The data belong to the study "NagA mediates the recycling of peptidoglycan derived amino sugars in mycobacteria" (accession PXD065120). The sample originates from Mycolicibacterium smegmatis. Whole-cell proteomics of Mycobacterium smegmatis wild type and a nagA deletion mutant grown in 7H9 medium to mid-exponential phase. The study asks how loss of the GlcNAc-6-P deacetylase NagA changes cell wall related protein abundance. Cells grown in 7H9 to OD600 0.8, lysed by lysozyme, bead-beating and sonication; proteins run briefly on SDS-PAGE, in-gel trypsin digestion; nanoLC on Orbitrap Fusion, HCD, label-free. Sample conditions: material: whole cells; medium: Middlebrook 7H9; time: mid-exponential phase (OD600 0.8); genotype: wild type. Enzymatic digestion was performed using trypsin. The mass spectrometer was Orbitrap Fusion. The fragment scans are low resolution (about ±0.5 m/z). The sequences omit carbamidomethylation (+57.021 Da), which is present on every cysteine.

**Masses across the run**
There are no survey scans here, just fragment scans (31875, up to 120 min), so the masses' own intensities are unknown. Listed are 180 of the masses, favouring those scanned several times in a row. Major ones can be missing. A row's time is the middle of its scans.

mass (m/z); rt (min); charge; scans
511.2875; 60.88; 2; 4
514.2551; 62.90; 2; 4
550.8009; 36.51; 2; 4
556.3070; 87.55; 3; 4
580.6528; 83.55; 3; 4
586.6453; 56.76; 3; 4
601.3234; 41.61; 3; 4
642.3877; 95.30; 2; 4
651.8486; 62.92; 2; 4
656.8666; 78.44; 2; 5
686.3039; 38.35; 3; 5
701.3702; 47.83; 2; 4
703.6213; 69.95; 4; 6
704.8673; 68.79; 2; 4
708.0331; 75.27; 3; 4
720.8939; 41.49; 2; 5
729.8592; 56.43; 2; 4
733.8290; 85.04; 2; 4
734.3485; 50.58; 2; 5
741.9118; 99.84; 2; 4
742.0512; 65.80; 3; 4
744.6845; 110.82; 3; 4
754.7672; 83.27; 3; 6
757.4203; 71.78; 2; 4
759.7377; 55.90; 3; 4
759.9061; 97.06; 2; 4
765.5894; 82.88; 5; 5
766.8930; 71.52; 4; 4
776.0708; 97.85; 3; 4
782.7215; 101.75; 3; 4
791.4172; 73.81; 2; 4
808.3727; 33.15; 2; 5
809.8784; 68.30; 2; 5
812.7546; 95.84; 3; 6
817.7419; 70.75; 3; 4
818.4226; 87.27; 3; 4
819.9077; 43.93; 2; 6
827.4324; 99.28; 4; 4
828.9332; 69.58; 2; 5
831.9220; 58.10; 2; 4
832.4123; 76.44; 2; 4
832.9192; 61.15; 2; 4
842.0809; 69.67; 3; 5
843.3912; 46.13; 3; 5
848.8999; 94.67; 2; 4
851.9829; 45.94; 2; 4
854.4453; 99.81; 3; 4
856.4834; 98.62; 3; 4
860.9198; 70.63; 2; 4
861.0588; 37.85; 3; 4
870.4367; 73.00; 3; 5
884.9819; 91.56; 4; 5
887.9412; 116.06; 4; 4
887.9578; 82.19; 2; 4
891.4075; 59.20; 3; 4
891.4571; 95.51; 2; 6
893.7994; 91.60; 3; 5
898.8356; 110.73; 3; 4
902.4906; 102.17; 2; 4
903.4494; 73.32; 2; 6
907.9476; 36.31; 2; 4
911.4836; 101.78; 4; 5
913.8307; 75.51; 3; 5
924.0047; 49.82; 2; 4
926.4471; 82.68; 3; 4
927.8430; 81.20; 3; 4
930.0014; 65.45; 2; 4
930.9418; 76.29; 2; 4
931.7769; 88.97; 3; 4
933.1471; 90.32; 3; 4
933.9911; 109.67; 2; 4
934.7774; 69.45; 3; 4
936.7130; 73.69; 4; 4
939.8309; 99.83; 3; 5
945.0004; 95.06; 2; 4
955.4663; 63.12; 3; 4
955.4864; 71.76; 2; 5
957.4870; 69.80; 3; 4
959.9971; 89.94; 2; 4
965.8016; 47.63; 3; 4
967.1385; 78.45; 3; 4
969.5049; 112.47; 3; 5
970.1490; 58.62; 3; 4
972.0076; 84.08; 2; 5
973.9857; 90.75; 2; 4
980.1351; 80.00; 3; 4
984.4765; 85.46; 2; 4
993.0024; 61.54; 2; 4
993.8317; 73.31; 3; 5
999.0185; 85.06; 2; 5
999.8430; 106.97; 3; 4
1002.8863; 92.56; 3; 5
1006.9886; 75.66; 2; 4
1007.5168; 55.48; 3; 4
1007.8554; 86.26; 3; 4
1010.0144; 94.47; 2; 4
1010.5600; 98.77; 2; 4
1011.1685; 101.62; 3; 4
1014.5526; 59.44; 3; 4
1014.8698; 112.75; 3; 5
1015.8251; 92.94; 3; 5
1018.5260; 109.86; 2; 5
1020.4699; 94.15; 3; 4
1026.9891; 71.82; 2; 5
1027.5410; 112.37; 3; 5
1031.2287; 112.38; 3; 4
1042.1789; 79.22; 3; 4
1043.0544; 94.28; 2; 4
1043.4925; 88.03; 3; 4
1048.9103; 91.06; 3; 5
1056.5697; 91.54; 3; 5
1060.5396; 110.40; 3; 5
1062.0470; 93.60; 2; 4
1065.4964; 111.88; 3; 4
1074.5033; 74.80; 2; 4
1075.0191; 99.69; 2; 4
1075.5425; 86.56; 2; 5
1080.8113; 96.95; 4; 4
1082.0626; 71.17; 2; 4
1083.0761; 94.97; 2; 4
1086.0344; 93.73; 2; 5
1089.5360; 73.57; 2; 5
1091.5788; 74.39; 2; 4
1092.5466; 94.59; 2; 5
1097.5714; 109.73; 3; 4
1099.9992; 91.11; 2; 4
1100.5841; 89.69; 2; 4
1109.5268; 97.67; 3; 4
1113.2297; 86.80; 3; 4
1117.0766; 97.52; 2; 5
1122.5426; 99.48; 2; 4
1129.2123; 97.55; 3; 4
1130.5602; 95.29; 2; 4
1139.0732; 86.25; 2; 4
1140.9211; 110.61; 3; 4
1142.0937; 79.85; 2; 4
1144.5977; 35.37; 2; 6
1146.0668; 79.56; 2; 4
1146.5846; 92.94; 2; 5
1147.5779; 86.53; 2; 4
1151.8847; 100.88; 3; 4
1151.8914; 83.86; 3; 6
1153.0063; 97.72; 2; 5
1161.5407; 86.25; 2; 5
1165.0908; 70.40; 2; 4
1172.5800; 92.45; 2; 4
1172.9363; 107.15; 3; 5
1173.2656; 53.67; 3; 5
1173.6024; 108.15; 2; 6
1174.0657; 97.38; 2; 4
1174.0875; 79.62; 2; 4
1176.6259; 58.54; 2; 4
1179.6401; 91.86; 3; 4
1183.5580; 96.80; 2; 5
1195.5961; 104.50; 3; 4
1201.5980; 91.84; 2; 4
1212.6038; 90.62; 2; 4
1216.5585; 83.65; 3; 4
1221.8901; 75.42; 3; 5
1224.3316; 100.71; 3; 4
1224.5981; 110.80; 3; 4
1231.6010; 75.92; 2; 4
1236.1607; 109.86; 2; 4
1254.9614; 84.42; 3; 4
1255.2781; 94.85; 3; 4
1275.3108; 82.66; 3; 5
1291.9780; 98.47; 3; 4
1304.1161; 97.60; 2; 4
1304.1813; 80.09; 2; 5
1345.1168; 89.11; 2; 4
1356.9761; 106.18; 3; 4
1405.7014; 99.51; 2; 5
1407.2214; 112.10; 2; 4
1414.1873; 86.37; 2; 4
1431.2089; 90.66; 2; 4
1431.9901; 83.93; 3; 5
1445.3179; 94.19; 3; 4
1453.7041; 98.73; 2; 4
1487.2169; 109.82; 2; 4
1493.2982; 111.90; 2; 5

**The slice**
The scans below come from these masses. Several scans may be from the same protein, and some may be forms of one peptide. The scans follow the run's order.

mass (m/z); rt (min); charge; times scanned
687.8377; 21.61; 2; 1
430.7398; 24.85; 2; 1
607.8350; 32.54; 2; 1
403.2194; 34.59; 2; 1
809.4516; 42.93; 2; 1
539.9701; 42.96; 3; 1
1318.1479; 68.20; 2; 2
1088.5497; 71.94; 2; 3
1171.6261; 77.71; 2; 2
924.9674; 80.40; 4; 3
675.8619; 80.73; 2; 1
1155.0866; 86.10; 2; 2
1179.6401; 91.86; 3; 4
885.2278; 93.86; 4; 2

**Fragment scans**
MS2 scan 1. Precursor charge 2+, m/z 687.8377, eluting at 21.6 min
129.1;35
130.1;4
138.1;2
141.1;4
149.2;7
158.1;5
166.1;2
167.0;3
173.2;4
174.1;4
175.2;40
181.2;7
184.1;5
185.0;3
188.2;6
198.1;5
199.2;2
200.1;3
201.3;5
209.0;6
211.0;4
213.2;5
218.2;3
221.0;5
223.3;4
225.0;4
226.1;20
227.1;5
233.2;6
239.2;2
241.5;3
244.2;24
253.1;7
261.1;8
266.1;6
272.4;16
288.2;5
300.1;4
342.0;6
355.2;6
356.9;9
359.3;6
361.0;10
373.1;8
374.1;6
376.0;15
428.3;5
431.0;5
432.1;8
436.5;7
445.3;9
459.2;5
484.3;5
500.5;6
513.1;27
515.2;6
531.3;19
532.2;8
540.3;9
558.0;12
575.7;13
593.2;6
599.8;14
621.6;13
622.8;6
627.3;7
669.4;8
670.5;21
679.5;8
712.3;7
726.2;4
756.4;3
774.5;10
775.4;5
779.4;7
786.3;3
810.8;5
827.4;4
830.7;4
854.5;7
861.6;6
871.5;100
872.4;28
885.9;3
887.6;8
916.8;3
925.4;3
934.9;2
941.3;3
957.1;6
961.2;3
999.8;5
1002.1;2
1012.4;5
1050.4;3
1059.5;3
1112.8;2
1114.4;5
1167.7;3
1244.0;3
Interpretation: MEDKPETAVAQR
Chance of being right: 98%
Other candidates: -
Protein: Adenylate kinase (MSMEG_3942, A0QZ93)
Fragment assignments: y8 = 871.5, y1 = 175.2, y8 isotope = 872.4, b3 = 376.0, y10²⁺ = 558.0, y7 = 774.5, b2 = 261.1, y6-H2O = 627.3, y8-NH3 = 854.5, b6-H2O = 712.3, a2 = 233.2, y7 isotope = 775.4, y1-NH3 = 158.1, y7-H2O = 756.4

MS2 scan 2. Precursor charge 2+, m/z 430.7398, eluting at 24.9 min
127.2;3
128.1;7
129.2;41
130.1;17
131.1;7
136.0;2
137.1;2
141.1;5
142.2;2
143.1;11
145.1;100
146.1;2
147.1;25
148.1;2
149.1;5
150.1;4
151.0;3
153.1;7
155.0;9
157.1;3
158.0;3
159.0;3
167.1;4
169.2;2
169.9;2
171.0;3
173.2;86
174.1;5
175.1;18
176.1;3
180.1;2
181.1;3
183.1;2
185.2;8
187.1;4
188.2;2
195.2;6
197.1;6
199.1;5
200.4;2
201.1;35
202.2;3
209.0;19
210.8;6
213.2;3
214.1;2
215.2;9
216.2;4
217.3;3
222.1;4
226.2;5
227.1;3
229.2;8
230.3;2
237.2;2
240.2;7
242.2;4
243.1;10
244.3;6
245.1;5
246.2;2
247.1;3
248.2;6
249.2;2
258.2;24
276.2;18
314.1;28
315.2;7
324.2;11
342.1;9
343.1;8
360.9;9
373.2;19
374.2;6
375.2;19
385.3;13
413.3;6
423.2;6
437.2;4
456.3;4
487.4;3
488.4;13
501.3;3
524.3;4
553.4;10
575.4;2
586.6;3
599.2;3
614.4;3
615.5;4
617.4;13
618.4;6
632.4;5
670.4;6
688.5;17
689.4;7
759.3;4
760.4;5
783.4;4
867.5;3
Interpretation: TAAELVEK
Chance of being right: 99%
Other candidates: -
Protein: threonine ammonia-lyase (MSMEG_3532, A0QY48)
Fragment assignments: a2 = 145.1, b2 = 173.2, y1-H2O = 129.2, y1 = 147.1, y2-H2O = 258.2, y3 = 375.2, b4 = 373.2, y2 = 276.2, y6 = 688.5, y5 = 617.4, y4 = 488.4, b2-H2O = 155.0, y6 isotope = 689.4, b4 isotope = 374.2, y6-H2O = 670.4, y5 isotope = 618.4, b3-H2O = 226.2

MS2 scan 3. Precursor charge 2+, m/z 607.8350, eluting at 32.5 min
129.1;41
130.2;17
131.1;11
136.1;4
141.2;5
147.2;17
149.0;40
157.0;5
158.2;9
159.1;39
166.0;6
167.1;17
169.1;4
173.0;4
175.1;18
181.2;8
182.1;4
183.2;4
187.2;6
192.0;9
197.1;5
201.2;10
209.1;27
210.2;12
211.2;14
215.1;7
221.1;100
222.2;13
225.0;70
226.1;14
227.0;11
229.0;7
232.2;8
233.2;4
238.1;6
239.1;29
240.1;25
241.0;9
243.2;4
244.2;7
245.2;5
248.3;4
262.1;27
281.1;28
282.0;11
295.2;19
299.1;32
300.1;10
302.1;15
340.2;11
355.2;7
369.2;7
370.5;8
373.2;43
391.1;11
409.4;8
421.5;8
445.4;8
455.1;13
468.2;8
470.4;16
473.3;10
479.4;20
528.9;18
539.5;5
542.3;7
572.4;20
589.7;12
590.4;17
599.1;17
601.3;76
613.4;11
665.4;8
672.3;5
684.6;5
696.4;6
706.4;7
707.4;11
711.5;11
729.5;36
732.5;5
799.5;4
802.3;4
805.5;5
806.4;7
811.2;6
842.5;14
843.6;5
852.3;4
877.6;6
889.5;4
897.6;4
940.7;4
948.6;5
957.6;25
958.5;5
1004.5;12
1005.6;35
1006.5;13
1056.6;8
Interpretation: ASVN[Deamidated]IKPLEDK
Chance of being right: 99%
Other candidates: -
Protein: Co-chaperonin GroES (groES, A0QSS3)
Fragment assignments: y5 = 601.3, b4 = 373.2, y1-H2O = 129.1, b2 = 159.1, y6 = 729.5, y2 = 262.1, y8 = 957.6, y8²⁺ = 479.4, y10²⁺ = 572.4, y9²⁺ = 528.9, y1 = 147.2, parent-H2O²⁺ = 599.1, y7 = 842.5, y3 = 391.1, b7 = 711.5, y9 = 1056.6, b4-H2O = 355.2, b8-H2O = 806.4, y2-H2O = 244.2, b2-H2O = 141.2, y7 isotope = 843.6, y8 isotope = 958.5

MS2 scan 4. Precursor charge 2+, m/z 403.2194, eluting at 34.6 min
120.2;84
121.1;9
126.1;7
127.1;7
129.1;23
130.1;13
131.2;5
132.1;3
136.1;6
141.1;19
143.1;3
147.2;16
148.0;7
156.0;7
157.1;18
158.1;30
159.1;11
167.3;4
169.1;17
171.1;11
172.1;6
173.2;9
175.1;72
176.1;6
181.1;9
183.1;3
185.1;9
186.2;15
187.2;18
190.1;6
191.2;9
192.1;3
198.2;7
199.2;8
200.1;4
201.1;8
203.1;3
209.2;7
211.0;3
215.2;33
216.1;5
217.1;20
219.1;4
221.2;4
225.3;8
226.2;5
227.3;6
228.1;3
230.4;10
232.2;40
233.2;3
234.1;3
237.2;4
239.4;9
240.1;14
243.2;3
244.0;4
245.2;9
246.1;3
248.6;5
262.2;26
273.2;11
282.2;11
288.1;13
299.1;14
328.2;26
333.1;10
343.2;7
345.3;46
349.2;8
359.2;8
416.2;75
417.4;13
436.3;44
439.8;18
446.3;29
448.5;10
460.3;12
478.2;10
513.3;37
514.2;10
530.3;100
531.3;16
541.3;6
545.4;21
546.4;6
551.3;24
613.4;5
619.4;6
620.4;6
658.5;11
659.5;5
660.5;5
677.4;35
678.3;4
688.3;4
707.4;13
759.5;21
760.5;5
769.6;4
Interpretation: GAFNALGR
Chance of being right: 99%
Other candidates: -
Protein: threonine ammonia-lyase (MSMEG_3532, A0QY48)
Fragment assignments: y5 = 530.3, immonium F = 120.2, y4 = 416.2, y1 = 175.1, y3 = 345.3, y2 = 232.2, y5-NH3 = 513.3, y6 = 677.4, y1-NH3 = 158.1, y3-NH3 = 328.2, b2 = 129.1, y1-H2O = 157.1, y5 isotope = 531.3, y4 isotope = 417.4, y5-NH3 isotope = 514.2, b7-H2O = 613.4, y6 isotope = 678.3

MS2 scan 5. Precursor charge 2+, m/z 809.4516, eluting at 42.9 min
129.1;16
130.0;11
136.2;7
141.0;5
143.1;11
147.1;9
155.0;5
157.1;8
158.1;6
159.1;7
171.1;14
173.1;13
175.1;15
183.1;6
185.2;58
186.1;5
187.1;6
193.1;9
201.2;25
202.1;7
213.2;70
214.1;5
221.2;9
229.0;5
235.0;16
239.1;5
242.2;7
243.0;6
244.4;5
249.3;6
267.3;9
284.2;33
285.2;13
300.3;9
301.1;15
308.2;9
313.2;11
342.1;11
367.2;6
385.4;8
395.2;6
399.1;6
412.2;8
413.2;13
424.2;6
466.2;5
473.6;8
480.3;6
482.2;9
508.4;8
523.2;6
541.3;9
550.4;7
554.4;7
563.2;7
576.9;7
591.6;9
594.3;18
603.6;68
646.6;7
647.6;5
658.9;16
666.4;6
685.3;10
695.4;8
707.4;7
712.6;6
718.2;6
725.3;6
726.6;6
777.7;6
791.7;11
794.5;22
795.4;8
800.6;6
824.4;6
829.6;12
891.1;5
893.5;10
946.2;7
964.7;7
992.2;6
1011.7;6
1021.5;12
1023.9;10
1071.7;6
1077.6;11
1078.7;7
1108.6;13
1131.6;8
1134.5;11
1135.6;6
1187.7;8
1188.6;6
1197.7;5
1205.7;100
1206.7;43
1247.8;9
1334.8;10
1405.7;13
Interpretation: LVAEPSGAVSLAGYRK
Chance of being right: 99%
Other candidates: -
Protein: threonine ammonia-lyase (MSMEG_3532, A0QY48)
Fragment assignments: y12 = 1205.7, b2 = 213.2, y12²⁺ = 603.6, a2 = 185.2, y12 isotope = 1206.7, b3 = 284.2, y7 = 794.5, y5 = 594.3, y13-H2O²⁺ = 658.9, y1-H2O = 129.1, y11 = 1108.6, y14 = 1405.7, b4 = 413.2, y10 = 1021.5, b12-H2O = 1077.6, y13 = 1334.8, y8 or b10-H2O = 893.5, y1 = 147.1, a5 = 482.2, y7 isotope = 795.4, y12-H2O = 1187.7, b12-H2O isotope = 1078.7, immonium Y = 136.2, y9 = 964.7, b8 = 725.3, y4 = 523.2, b9 = 824.4, parent-H2O²⁺ = 800.6, b4-H2O = 395.2, y3 = 466.2

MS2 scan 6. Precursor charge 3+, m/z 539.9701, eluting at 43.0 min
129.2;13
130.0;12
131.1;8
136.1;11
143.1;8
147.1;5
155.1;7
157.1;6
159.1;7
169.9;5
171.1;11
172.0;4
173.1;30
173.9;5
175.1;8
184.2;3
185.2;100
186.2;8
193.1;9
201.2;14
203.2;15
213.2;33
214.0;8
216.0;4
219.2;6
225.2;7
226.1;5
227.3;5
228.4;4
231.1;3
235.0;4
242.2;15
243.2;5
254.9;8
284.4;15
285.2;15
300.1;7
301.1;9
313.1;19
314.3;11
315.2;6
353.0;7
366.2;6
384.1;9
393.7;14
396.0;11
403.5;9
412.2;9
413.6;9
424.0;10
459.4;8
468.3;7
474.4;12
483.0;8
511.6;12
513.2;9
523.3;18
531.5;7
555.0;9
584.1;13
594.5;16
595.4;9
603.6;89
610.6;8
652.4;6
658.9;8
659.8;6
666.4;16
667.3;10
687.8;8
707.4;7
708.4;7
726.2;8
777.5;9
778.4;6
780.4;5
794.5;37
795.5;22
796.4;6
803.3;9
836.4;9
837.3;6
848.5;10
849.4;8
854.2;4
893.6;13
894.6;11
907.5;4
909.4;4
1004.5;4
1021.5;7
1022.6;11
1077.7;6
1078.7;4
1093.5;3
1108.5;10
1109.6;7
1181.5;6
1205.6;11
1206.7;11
The same neutral mass as scan 5, at another charge and at about the same time. Shared peaks include that scan's y1, y4, y5, y7, y10, y11, y12 and y12²⁺.
Interpretation: LVAEPSGAVSLAGYRK
Chance of being right: 99%
Other candidates: -
Protein: threonine ammonia-lyase (MSMEG_3532, A0QY48)
Fragment assignments: a2 = 185.2, y12²⁺ = 603.6, y7 = 794.5, b2 = 213.2, y7 isotope = 795.5, y4 = 523.3, y5 = 594.5, b3 = 284.4, y8 = 893.6, y1-H2O = 129.2, y10²⁺ = 511.6, immonium Y = 136.1, y12 = 1205.6, y11 = 1108.5, y11²⁺ = 555.0, b11²⁺ = 513.2, y7-NH3 = 777.5, y9²⁺ = 483.0, y11 isotope = 1109.6, y10 = 1021.5, b12-H2O = 1077.7, y7-NH3 isotope = 778.4, y1 = 147.1, b12-H2O isotope = 1078.7

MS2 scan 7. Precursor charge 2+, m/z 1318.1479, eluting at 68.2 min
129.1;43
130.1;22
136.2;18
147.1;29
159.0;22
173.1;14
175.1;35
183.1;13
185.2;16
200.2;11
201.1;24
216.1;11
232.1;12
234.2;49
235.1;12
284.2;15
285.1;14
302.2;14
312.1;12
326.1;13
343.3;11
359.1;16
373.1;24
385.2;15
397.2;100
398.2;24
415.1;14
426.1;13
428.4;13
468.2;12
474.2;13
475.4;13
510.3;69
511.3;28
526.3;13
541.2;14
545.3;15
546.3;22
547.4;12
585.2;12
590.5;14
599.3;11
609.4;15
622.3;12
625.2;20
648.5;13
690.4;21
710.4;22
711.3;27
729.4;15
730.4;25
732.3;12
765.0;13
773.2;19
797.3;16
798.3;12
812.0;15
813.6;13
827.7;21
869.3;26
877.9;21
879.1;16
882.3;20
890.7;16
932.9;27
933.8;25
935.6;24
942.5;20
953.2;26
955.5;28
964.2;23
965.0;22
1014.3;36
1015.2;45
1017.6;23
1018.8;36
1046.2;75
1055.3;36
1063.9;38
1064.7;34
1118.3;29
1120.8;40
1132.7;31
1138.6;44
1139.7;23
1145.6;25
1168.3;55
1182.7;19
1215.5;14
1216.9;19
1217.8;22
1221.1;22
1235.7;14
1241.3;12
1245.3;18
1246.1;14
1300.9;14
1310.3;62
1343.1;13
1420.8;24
Interpretation: WDEDGEKRIPLDVAEGDTVIYSK
Chance of being right: 99%
Other candidates: -
Protein: Co-chaperonin GroES (groES, A0QSS3)
Fragment assignments: y3 = 397.2, y4 = 510.3, y2 = 234.2, y1-H2O = 129.1, b18²⁺ = 1014.3, y1 = 147.1, y4 isotope = 511.3, y3 isotope = 398.2, b4 = 546.3, y6 = 710.4, y8 = 882.3, immonium Y = 136.2, y5 = 609.4, b2-H2O = 284.2, b2 = 302.2, b6 = 732.3, b5-H2O = 585.2, y2-H2O = 216.1

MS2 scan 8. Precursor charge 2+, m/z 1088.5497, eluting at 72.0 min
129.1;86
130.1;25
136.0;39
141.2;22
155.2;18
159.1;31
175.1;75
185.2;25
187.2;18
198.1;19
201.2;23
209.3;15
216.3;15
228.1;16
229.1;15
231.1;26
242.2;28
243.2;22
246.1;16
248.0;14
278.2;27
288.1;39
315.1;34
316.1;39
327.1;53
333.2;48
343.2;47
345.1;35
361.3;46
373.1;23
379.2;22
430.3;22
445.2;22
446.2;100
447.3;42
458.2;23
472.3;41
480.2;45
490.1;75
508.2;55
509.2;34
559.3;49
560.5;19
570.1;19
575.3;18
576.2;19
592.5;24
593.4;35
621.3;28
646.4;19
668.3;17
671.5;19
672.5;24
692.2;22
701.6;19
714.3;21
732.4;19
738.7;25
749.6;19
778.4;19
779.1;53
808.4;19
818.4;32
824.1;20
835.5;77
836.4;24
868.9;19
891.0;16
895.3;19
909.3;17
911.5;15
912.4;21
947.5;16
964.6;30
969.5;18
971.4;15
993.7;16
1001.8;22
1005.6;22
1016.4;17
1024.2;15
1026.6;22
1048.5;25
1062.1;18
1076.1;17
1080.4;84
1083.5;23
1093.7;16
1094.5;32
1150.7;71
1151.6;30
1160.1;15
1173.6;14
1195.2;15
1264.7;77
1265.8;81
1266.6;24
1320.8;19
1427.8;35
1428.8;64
Interpretation: YGGTEIKYNGEEYLILSAR
Chance of being right: 99%
Other candidates: -
Protein: Co-chaperonin GroES (groES, A0QSS3)
Fragment assignments: y4 = 446.2, y11 = 1264.7, y7 = 835.5, y1 = 175.1, b5-H2O = 490.1, y10 = 1150.7, b5 = 508.2, y5 = 559.3, y3 = 333.2, a5 = 480.2, y4 isotope = 447.3, y12 = 1427.8, y8 = 964.6, y10 isotope = 1151.6, b6 = 621.3, b3 = 278.2, y6 = 672.5, y7 isotope = 836.4, b10 = 1083.5, b9 = 1026.6, b4 = 379.2, b8 = 912.4, y5 isotope = 560.5, b12²⁺ = 671.5, b7-NH3 = 732.4, y2-H2O = 228.1, y9 = 1093.7, y2 = 246.1, y8-NH3 = 947.5

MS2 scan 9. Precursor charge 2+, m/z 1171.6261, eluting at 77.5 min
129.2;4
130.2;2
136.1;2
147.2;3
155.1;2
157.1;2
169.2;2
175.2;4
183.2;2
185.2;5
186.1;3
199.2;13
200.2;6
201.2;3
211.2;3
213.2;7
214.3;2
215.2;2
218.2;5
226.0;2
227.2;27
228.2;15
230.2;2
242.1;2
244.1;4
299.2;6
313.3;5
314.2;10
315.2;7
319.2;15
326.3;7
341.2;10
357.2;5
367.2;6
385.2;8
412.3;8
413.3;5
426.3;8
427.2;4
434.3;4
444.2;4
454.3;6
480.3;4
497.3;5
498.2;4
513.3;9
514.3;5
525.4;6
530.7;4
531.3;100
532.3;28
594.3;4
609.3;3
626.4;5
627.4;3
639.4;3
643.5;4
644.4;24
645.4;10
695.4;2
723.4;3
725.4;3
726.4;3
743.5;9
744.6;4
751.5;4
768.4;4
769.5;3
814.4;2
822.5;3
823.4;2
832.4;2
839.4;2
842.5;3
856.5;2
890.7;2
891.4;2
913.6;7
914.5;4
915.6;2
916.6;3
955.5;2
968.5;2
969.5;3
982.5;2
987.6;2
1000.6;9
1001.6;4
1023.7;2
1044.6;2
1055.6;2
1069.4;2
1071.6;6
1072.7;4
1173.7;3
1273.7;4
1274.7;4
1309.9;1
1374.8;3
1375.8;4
Interpretation: ILVQANEAETTTASGLVIPDTAK
Chance of being right: 99%
Other candidates: -
Protein: Co-chaperonin GroES (groES, A0QSS3)
Fragment assignments: y5 = 531.3, y5 isotope = 532.3, b2 = 227.2, y6 = 644.4, y3 = 319.2, a2 = 199.2, y6 isotope = 645.4, y5-H2O = 513.3, y7 = 743.5, y10 = 1000.6, a4 = 426.3, b3 = 326.3, y9 = 913.6, b5 = 525.4, y11 = 1071.6, b4 = 454.3, a5 = 497.3, y2 = 218.2, y6-H2O = 626.4, y1-H2O = 129.2, y13 = 1273.7, y10 isotope = 1001.6, y4 = 434.3, b7 = 768.4, y11 isotope = 1072.7, b7-NH3 = 751.5, y13 isotope = 1274.7, y7 isotope = 744.6, y9 isotope = 914.5, b6 = 639.4, y7-NH3 = 726.4, y1 = 147.2, y14 = 1374.8, b8-NH3 = 822.5, y7-H2O = 725.4, b8-NH3 isotope = 823.4, y8 = 856.5, b9 = 968.5

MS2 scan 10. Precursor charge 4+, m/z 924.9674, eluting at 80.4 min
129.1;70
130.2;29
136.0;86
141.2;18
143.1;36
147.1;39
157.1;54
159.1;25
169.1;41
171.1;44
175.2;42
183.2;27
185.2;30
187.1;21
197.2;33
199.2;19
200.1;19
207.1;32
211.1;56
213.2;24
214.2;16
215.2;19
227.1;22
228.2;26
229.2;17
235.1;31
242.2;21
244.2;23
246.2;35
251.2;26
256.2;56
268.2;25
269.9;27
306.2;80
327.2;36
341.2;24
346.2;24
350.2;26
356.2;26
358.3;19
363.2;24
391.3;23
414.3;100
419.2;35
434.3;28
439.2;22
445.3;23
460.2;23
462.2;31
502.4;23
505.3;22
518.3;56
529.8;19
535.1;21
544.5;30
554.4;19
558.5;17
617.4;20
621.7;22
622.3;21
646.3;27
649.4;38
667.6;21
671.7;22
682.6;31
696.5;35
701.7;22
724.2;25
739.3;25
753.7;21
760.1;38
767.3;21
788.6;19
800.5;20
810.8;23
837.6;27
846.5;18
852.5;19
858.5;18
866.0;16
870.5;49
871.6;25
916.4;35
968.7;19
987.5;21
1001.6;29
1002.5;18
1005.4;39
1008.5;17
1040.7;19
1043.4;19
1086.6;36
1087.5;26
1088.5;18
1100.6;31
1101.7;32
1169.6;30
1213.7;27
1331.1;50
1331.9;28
Interpretation: GVVAYSSGNHAQAVAYAAAAYGVPAHIVMPEETPAVK
Chance of being right: 99%
Other candidates: -
Protein: threonine ammonia-lyase (MSMEG_3532, A0QY48)
Fragment assignments: y4 = 414.3, immonium Y = 136.0, a2 or y1-H2O = 129.1, b3 = 256.2, b2 = 157.1, y8 = 870.5, y1 = 147.1, y14²⁺ = 760.1, b4 = 327.2, y2 = 246.2, y10 = 1100.6, y9 = 1001.6, b7-H2O = 646.3, y11 = 1213.7, a3 or y2-H2O = 228.2, y3²⁺ = 159.1, y8 isotope = 871.6, b16²⁺ = 788.6, b22²⁺ = 1040.7, b11 = 1043.4, y8-H2O = 852.5, y9 isotope = 1002.5

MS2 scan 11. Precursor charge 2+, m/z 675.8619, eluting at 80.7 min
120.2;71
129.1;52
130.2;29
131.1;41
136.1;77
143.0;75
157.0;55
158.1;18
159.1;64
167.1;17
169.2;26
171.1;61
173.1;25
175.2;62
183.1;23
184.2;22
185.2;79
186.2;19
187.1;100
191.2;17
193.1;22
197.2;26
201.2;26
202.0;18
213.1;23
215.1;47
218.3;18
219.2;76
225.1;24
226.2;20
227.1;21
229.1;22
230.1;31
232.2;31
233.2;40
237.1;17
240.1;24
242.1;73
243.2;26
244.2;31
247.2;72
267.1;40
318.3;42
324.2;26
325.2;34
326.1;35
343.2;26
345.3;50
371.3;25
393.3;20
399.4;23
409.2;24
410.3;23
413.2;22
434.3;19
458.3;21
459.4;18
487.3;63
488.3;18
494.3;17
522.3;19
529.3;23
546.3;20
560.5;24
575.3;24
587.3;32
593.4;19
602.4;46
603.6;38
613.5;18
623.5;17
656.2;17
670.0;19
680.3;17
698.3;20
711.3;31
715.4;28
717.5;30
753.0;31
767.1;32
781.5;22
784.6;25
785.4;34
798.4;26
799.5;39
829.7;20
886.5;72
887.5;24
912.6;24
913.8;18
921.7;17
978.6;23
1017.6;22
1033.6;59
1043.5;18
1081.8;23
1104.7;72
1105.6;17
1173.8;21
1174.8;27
Interpretation: VFAFGNLDAQIR
Chance of being right: 99%
Other candidates: -
Protein: Adenylate kinase (MSMEG_3942, A0QZ93)
Fragment assignments: a2 = 219.2, y8 = 886.5, y10 = 1104.7, b2 = 247.2, immonium F = 120.2, y4 = 487.3, y1 = 175.2, y9 = 1033.6, y5 = 602.4, b3 = 318.3, y6 = 715.4, y8 isotope = 887.5, b2-H2O = 229.1, b5 = 522.3, y4 isotope = 488.3, y10 isotope = 1105.6, a5 = 494.3

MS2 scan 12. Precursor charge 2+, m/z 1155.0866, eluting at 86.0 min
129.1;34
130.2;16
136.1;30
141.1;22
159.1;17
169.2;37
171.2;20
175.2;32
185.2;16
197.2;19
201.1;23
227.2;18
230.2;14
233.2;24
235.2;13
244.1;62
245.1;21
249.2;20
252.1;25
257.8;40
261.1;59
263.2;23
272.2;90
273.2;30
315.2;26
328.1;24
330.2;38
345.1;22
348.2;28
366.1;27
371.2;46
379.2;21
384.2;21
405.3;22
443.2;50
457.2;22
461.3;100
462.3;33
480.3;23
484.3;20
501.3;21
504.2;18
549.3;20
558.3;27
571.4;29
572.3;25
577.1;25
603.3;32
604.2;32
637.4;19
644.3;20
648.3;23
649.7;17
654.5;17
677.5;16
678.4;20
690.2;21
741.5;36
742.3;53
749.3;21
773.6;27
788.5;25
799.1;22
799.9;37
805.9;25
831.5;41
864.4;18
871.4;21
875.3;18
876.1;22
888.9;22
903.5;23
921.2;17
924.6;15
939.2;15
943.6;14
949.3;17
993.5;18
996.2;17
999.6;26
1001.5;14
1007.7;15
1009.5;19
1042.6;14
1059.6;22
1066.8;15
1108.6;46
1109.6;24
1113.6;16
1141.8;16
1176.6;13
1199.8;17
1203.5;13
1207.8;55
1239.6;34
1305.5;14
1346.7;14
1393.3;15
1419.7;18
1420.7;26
Interpretation: YLQESGVIGGAAGELDTGLYAPK
Chance of being right: 99%
Other candidates: -
Protein: Adenylate kinase (MSMEG_3942, A0QZ93)
Fragment assignments: y2 = 244.1, y1-H2O = 129.1, b5-H2O = 603.3, y3 = 315.2, y6 = 648.3, b3 = 405.3, y7 or a7 = 749.3, a2 = 249.2, b6 = 678.4, y8 = 864.4, y15 = 1419.7, y2-NH3 = 227.2, y13 = 1305.5, b13 = 1203.5

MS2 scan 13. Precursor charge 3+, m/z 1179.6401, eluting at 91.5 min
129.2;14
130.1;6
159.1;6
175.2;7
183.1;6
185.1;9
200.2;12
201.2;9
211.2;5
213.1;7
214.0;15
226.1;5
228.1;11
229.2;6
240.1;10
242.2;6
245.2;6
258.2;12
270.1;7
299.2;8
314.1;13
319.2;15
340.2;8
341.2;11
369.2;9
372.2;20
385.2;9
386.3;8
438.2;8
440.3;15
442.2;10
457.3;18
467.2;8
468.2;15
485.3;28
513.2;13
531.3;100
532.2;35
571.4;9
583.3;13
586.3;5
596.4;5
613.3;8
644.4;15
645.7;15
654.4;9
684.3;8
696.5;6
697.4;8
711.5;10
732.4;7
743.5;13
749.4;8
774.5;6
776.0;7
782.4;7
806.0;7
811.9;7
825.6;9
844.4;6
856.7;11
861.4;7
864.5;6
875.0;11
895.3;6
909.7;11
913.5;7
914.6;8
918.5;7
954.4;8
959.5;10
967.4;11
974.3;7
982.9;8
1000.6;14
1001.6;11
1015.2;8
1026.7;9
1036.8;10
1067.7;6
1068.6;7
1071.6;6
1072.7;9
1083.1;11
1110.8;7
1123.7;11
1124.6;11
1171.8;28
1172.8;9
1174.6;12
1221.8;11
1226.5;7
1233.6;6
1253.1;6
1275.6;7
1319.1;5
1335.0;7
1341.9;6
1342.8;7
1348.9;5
Relative to scan 9, the neutral mass is about 1194.66 Da heavier. Shared peaks include that scan's y3, y5, y6, y7, y9, y10 and y11.
Interpretation: ASVNIKPLEDKILVQANEAETTTASGLVIPDTAK
Chance of being right: 99%
Other candidates: -
Protein: Co-chaperonin GroES (groES, A0QSS3)
Fragment assignments: y5 = 531.3, y5 isotope = 532.2, y23²⁺ = 1171.8, b5 = 485.3, b4 = 372.2, a5 or y9²⁺ = 457.3, y6 = 644.4, y3 = 319.2, y10 = 1000.6, y7 = 743.5, y2-H2O = 200.2, b3 = 258.2, y18²⁺ = 909.7, b21-H2O²⁺ = 1123.7, y10 isotope = 1001.6, b3-H2O = 240.1, b13²⁺ = 711.5, b5-H2O = 467.2, b6 = 613.3, y9 = 913.5, b2 = 159.1, b10 = 1067.7, y11 = 1071.6, b6-NH3 = 596.4

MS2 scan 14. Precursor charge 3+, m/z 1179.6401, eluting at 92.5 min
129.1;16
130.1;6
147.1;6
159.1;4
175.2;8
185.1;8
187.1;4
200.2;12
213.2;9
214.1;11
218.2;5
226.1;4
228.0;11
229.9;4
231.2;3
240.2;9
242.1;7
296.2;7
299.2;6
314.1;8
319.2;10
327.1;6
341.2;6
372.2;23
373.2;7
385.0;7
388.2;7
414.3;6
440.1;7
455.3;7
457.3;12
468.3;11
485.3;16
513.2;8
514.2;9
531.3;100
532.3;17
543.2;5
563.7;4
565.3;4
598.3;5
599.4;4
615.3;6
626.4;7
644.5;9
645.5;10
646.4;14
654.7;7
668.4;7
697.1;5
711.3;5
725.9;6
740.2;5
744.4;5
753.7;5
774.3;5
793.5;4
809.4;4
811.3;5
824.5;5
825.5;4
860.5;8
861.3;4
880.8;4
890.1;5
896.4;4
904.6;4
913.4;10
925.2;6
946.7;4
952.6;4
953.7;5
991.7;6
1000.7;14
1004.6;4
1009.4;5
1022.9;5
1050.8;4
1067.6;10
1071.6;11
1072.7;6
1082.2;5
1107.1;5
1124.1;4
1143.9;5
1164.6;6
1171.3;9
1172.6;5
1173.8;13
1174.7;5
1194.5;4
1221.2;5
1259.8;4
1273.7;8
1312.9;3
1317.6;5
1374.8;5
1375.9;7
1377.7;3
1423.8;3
The same precursor as scan 13. Shared peaks include scan 13's b5, b10, y3, y5, y6, y9, y10 and y11.
Interpretation: ASVNIKPLEDKILVQANEAETTTASGLVIPDTAK
Chance of being right: 99%
Other candidates: -
Protein: Co-chaperonin GroES (groES, A0QSS3)
Fragment assignments: y5 = 531.3, b4 = 372.2, y5 isotope = 532.3, b5 = 485.3, y1-H2O = 129.1, y10 = 1000.7, parent-H2O³⁺ = 1173.8, y2-H2O = 200.2, a5 or y9²⁺ = 457.3, y11 = 1071.6, y9 = 913.4, b10 = 1067.6, y3 = 319.2, b3-H2O = 240.2, y6 = 644.5, y5-NH3 = 514.2, b16²⁺ = 860.5, y13 = 1273.7, b4 isotope = 373.2, y1 = 147.1, y11 isotope = 1072.7, b20²⁺ = 1082.2, y2 = 218.2, y14 = 1374.8, y12 = 1172.6, b2 = 159.1, b9 = 952.6

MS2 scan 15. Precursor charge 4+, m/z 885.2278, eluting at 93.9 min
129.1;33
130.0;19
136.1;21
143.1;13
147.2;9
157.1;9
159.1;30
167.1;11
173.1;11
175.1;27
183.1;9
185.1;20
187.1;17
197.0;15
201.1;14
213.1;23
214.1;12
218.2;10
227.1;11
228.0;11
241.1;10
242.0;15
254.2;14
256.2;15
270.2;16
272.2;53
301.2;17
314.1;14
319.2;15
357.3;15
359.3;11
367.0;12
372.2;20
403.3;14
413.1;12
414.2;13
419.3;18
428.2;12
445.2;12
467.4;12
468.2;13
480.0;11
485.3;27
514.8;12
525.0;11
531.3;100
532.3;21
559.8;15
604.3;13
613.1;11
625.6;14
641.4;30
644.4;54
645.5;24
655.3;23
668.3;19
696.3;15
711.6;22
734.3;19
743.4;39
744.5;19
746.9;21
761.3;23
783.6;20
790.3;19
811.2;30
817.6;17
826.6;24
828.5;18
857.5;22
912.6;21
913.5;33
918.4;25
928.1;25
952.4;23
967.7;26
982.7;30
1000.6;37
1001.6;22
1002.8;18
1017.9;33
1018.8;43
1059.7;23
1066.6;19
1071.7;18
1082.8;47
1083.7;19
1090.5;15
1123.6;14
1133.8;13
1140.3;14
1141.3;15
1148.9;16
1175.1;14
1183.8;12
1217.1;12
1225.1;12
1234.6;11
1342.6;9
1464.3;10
Relative to scan 13, the neutral mass is about 0.98 Da heavier. Recurring here: scan 13's b13²⁺, y3, y5, y6, y7, y9, y10 and y11.
Interpretation: ASVNIKPLEDKILVQAN[Deamidated]EAETTTASGLVIPDTAK
Chance of being right: 55%
Other candidates: ASVNIKPLEDKILVQ[Deamidated]ANEAETTTASGLVIPDTAK (prob. 35%)
The peaks do not settle the modification site.
Protein: Co-chaperonin GroES (groES, A0QSS3)
Fragment assignments (first sequence): y5 = 531.3, y6 = 644.4, b20²⁺ = 1082.8, y7 = 743.4, y10 = 1000.6, y1-H2O = 129.1, b19²⁺ = 1017.9, y9 = 913.5, b2 = 159.1, b18²⁺ = 982.7, b5 = 485.3, y6 isotope = 645.5, y10 isotope = 1001.6, b13²⁺ = 711.6, y5 isotope = 532.3, b4 = 372.2, y7 isotope = 744.5, y11 = 1071.7, y3-H2O = 301.2, y3 = 319.2, y2-NH3 = 201.1, b5-NH3 = 468.2, b22²⁺ = 1183.8, b23²⁺ = 1234.6, y2 = 218.2, y1 = 147.2

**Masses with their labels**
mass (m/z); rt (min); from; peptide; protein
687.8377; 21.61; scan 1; MEDKPETAVAQR; Adenylate kinase (A0QZ93)
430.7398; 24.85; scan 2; TAAELVEK; threonine ammonia-lyase (A0QY48)
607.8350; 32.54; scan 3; ASVN[Deamidated]IKPLEDK; groES
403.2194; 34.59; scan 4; GAFNALGR; threonine ammonia-lyase (A0QY48)
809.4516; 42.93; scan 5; LVAEPSGAVSLAGYRK; threonine ammonia-lyase (A0QY48)
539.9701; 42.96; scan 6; LVAEPSGAVSLAGYRK; threonine ammonia-lyase (A0QY48)
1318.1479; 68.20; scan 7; WDEDGEKRIPLDVAEGDTVIYSK; groES
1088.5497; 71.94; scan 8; YGGTEIKYNGEEYLILSAR; groES
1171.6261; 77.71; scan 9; ILVQANEAETTTASGLVIPDTAK; groES
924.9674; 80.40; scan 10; GVVAYSSGNHAQAVAYAAAAYGVPAHIVMPEETPAVK; threonine ammonia-lyase (A0QY48)
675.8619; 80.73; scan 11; VFAFGNLDAQIR; Adenylate kinase (A0QZ93)
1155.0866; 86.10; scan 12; YLQESGVIGGAAGELDTGLYAPK; Adenylate kinase (A0QZ93)
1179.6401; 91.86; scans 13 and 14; ASVNIKPLEDKILVQANEAETTTASGLVIPDTAK; groES
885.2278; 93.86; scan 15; ASVNIKPLEDKILVQAN[Deamidated]EAETTTASGLVIPDTAK (site uncertain); groES

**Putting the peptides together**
- Scans 1, 11 and 12: 3 peptides of Adenylate kinase (MSMEG_3942, A0QZ93). These scans cover residues 1-12, 15-26 and 359-381 of its 498 residues.
- Scans 2, 4, 5, 6 and 10: 4 peptides of threonine ammonia-lyase (MSMEG_3532, A0QY48). These scans cover residues 54-61, 70-106, 128-135 and 272-287 of its 316 residues.
- Scans 3, 7, 8, 9, 13, 14 and 15: 5 peptides of Co-chaperonin GroES (groES, A0QSS3). These scans cover residues 2-35 and 51-92 of its 100 residues.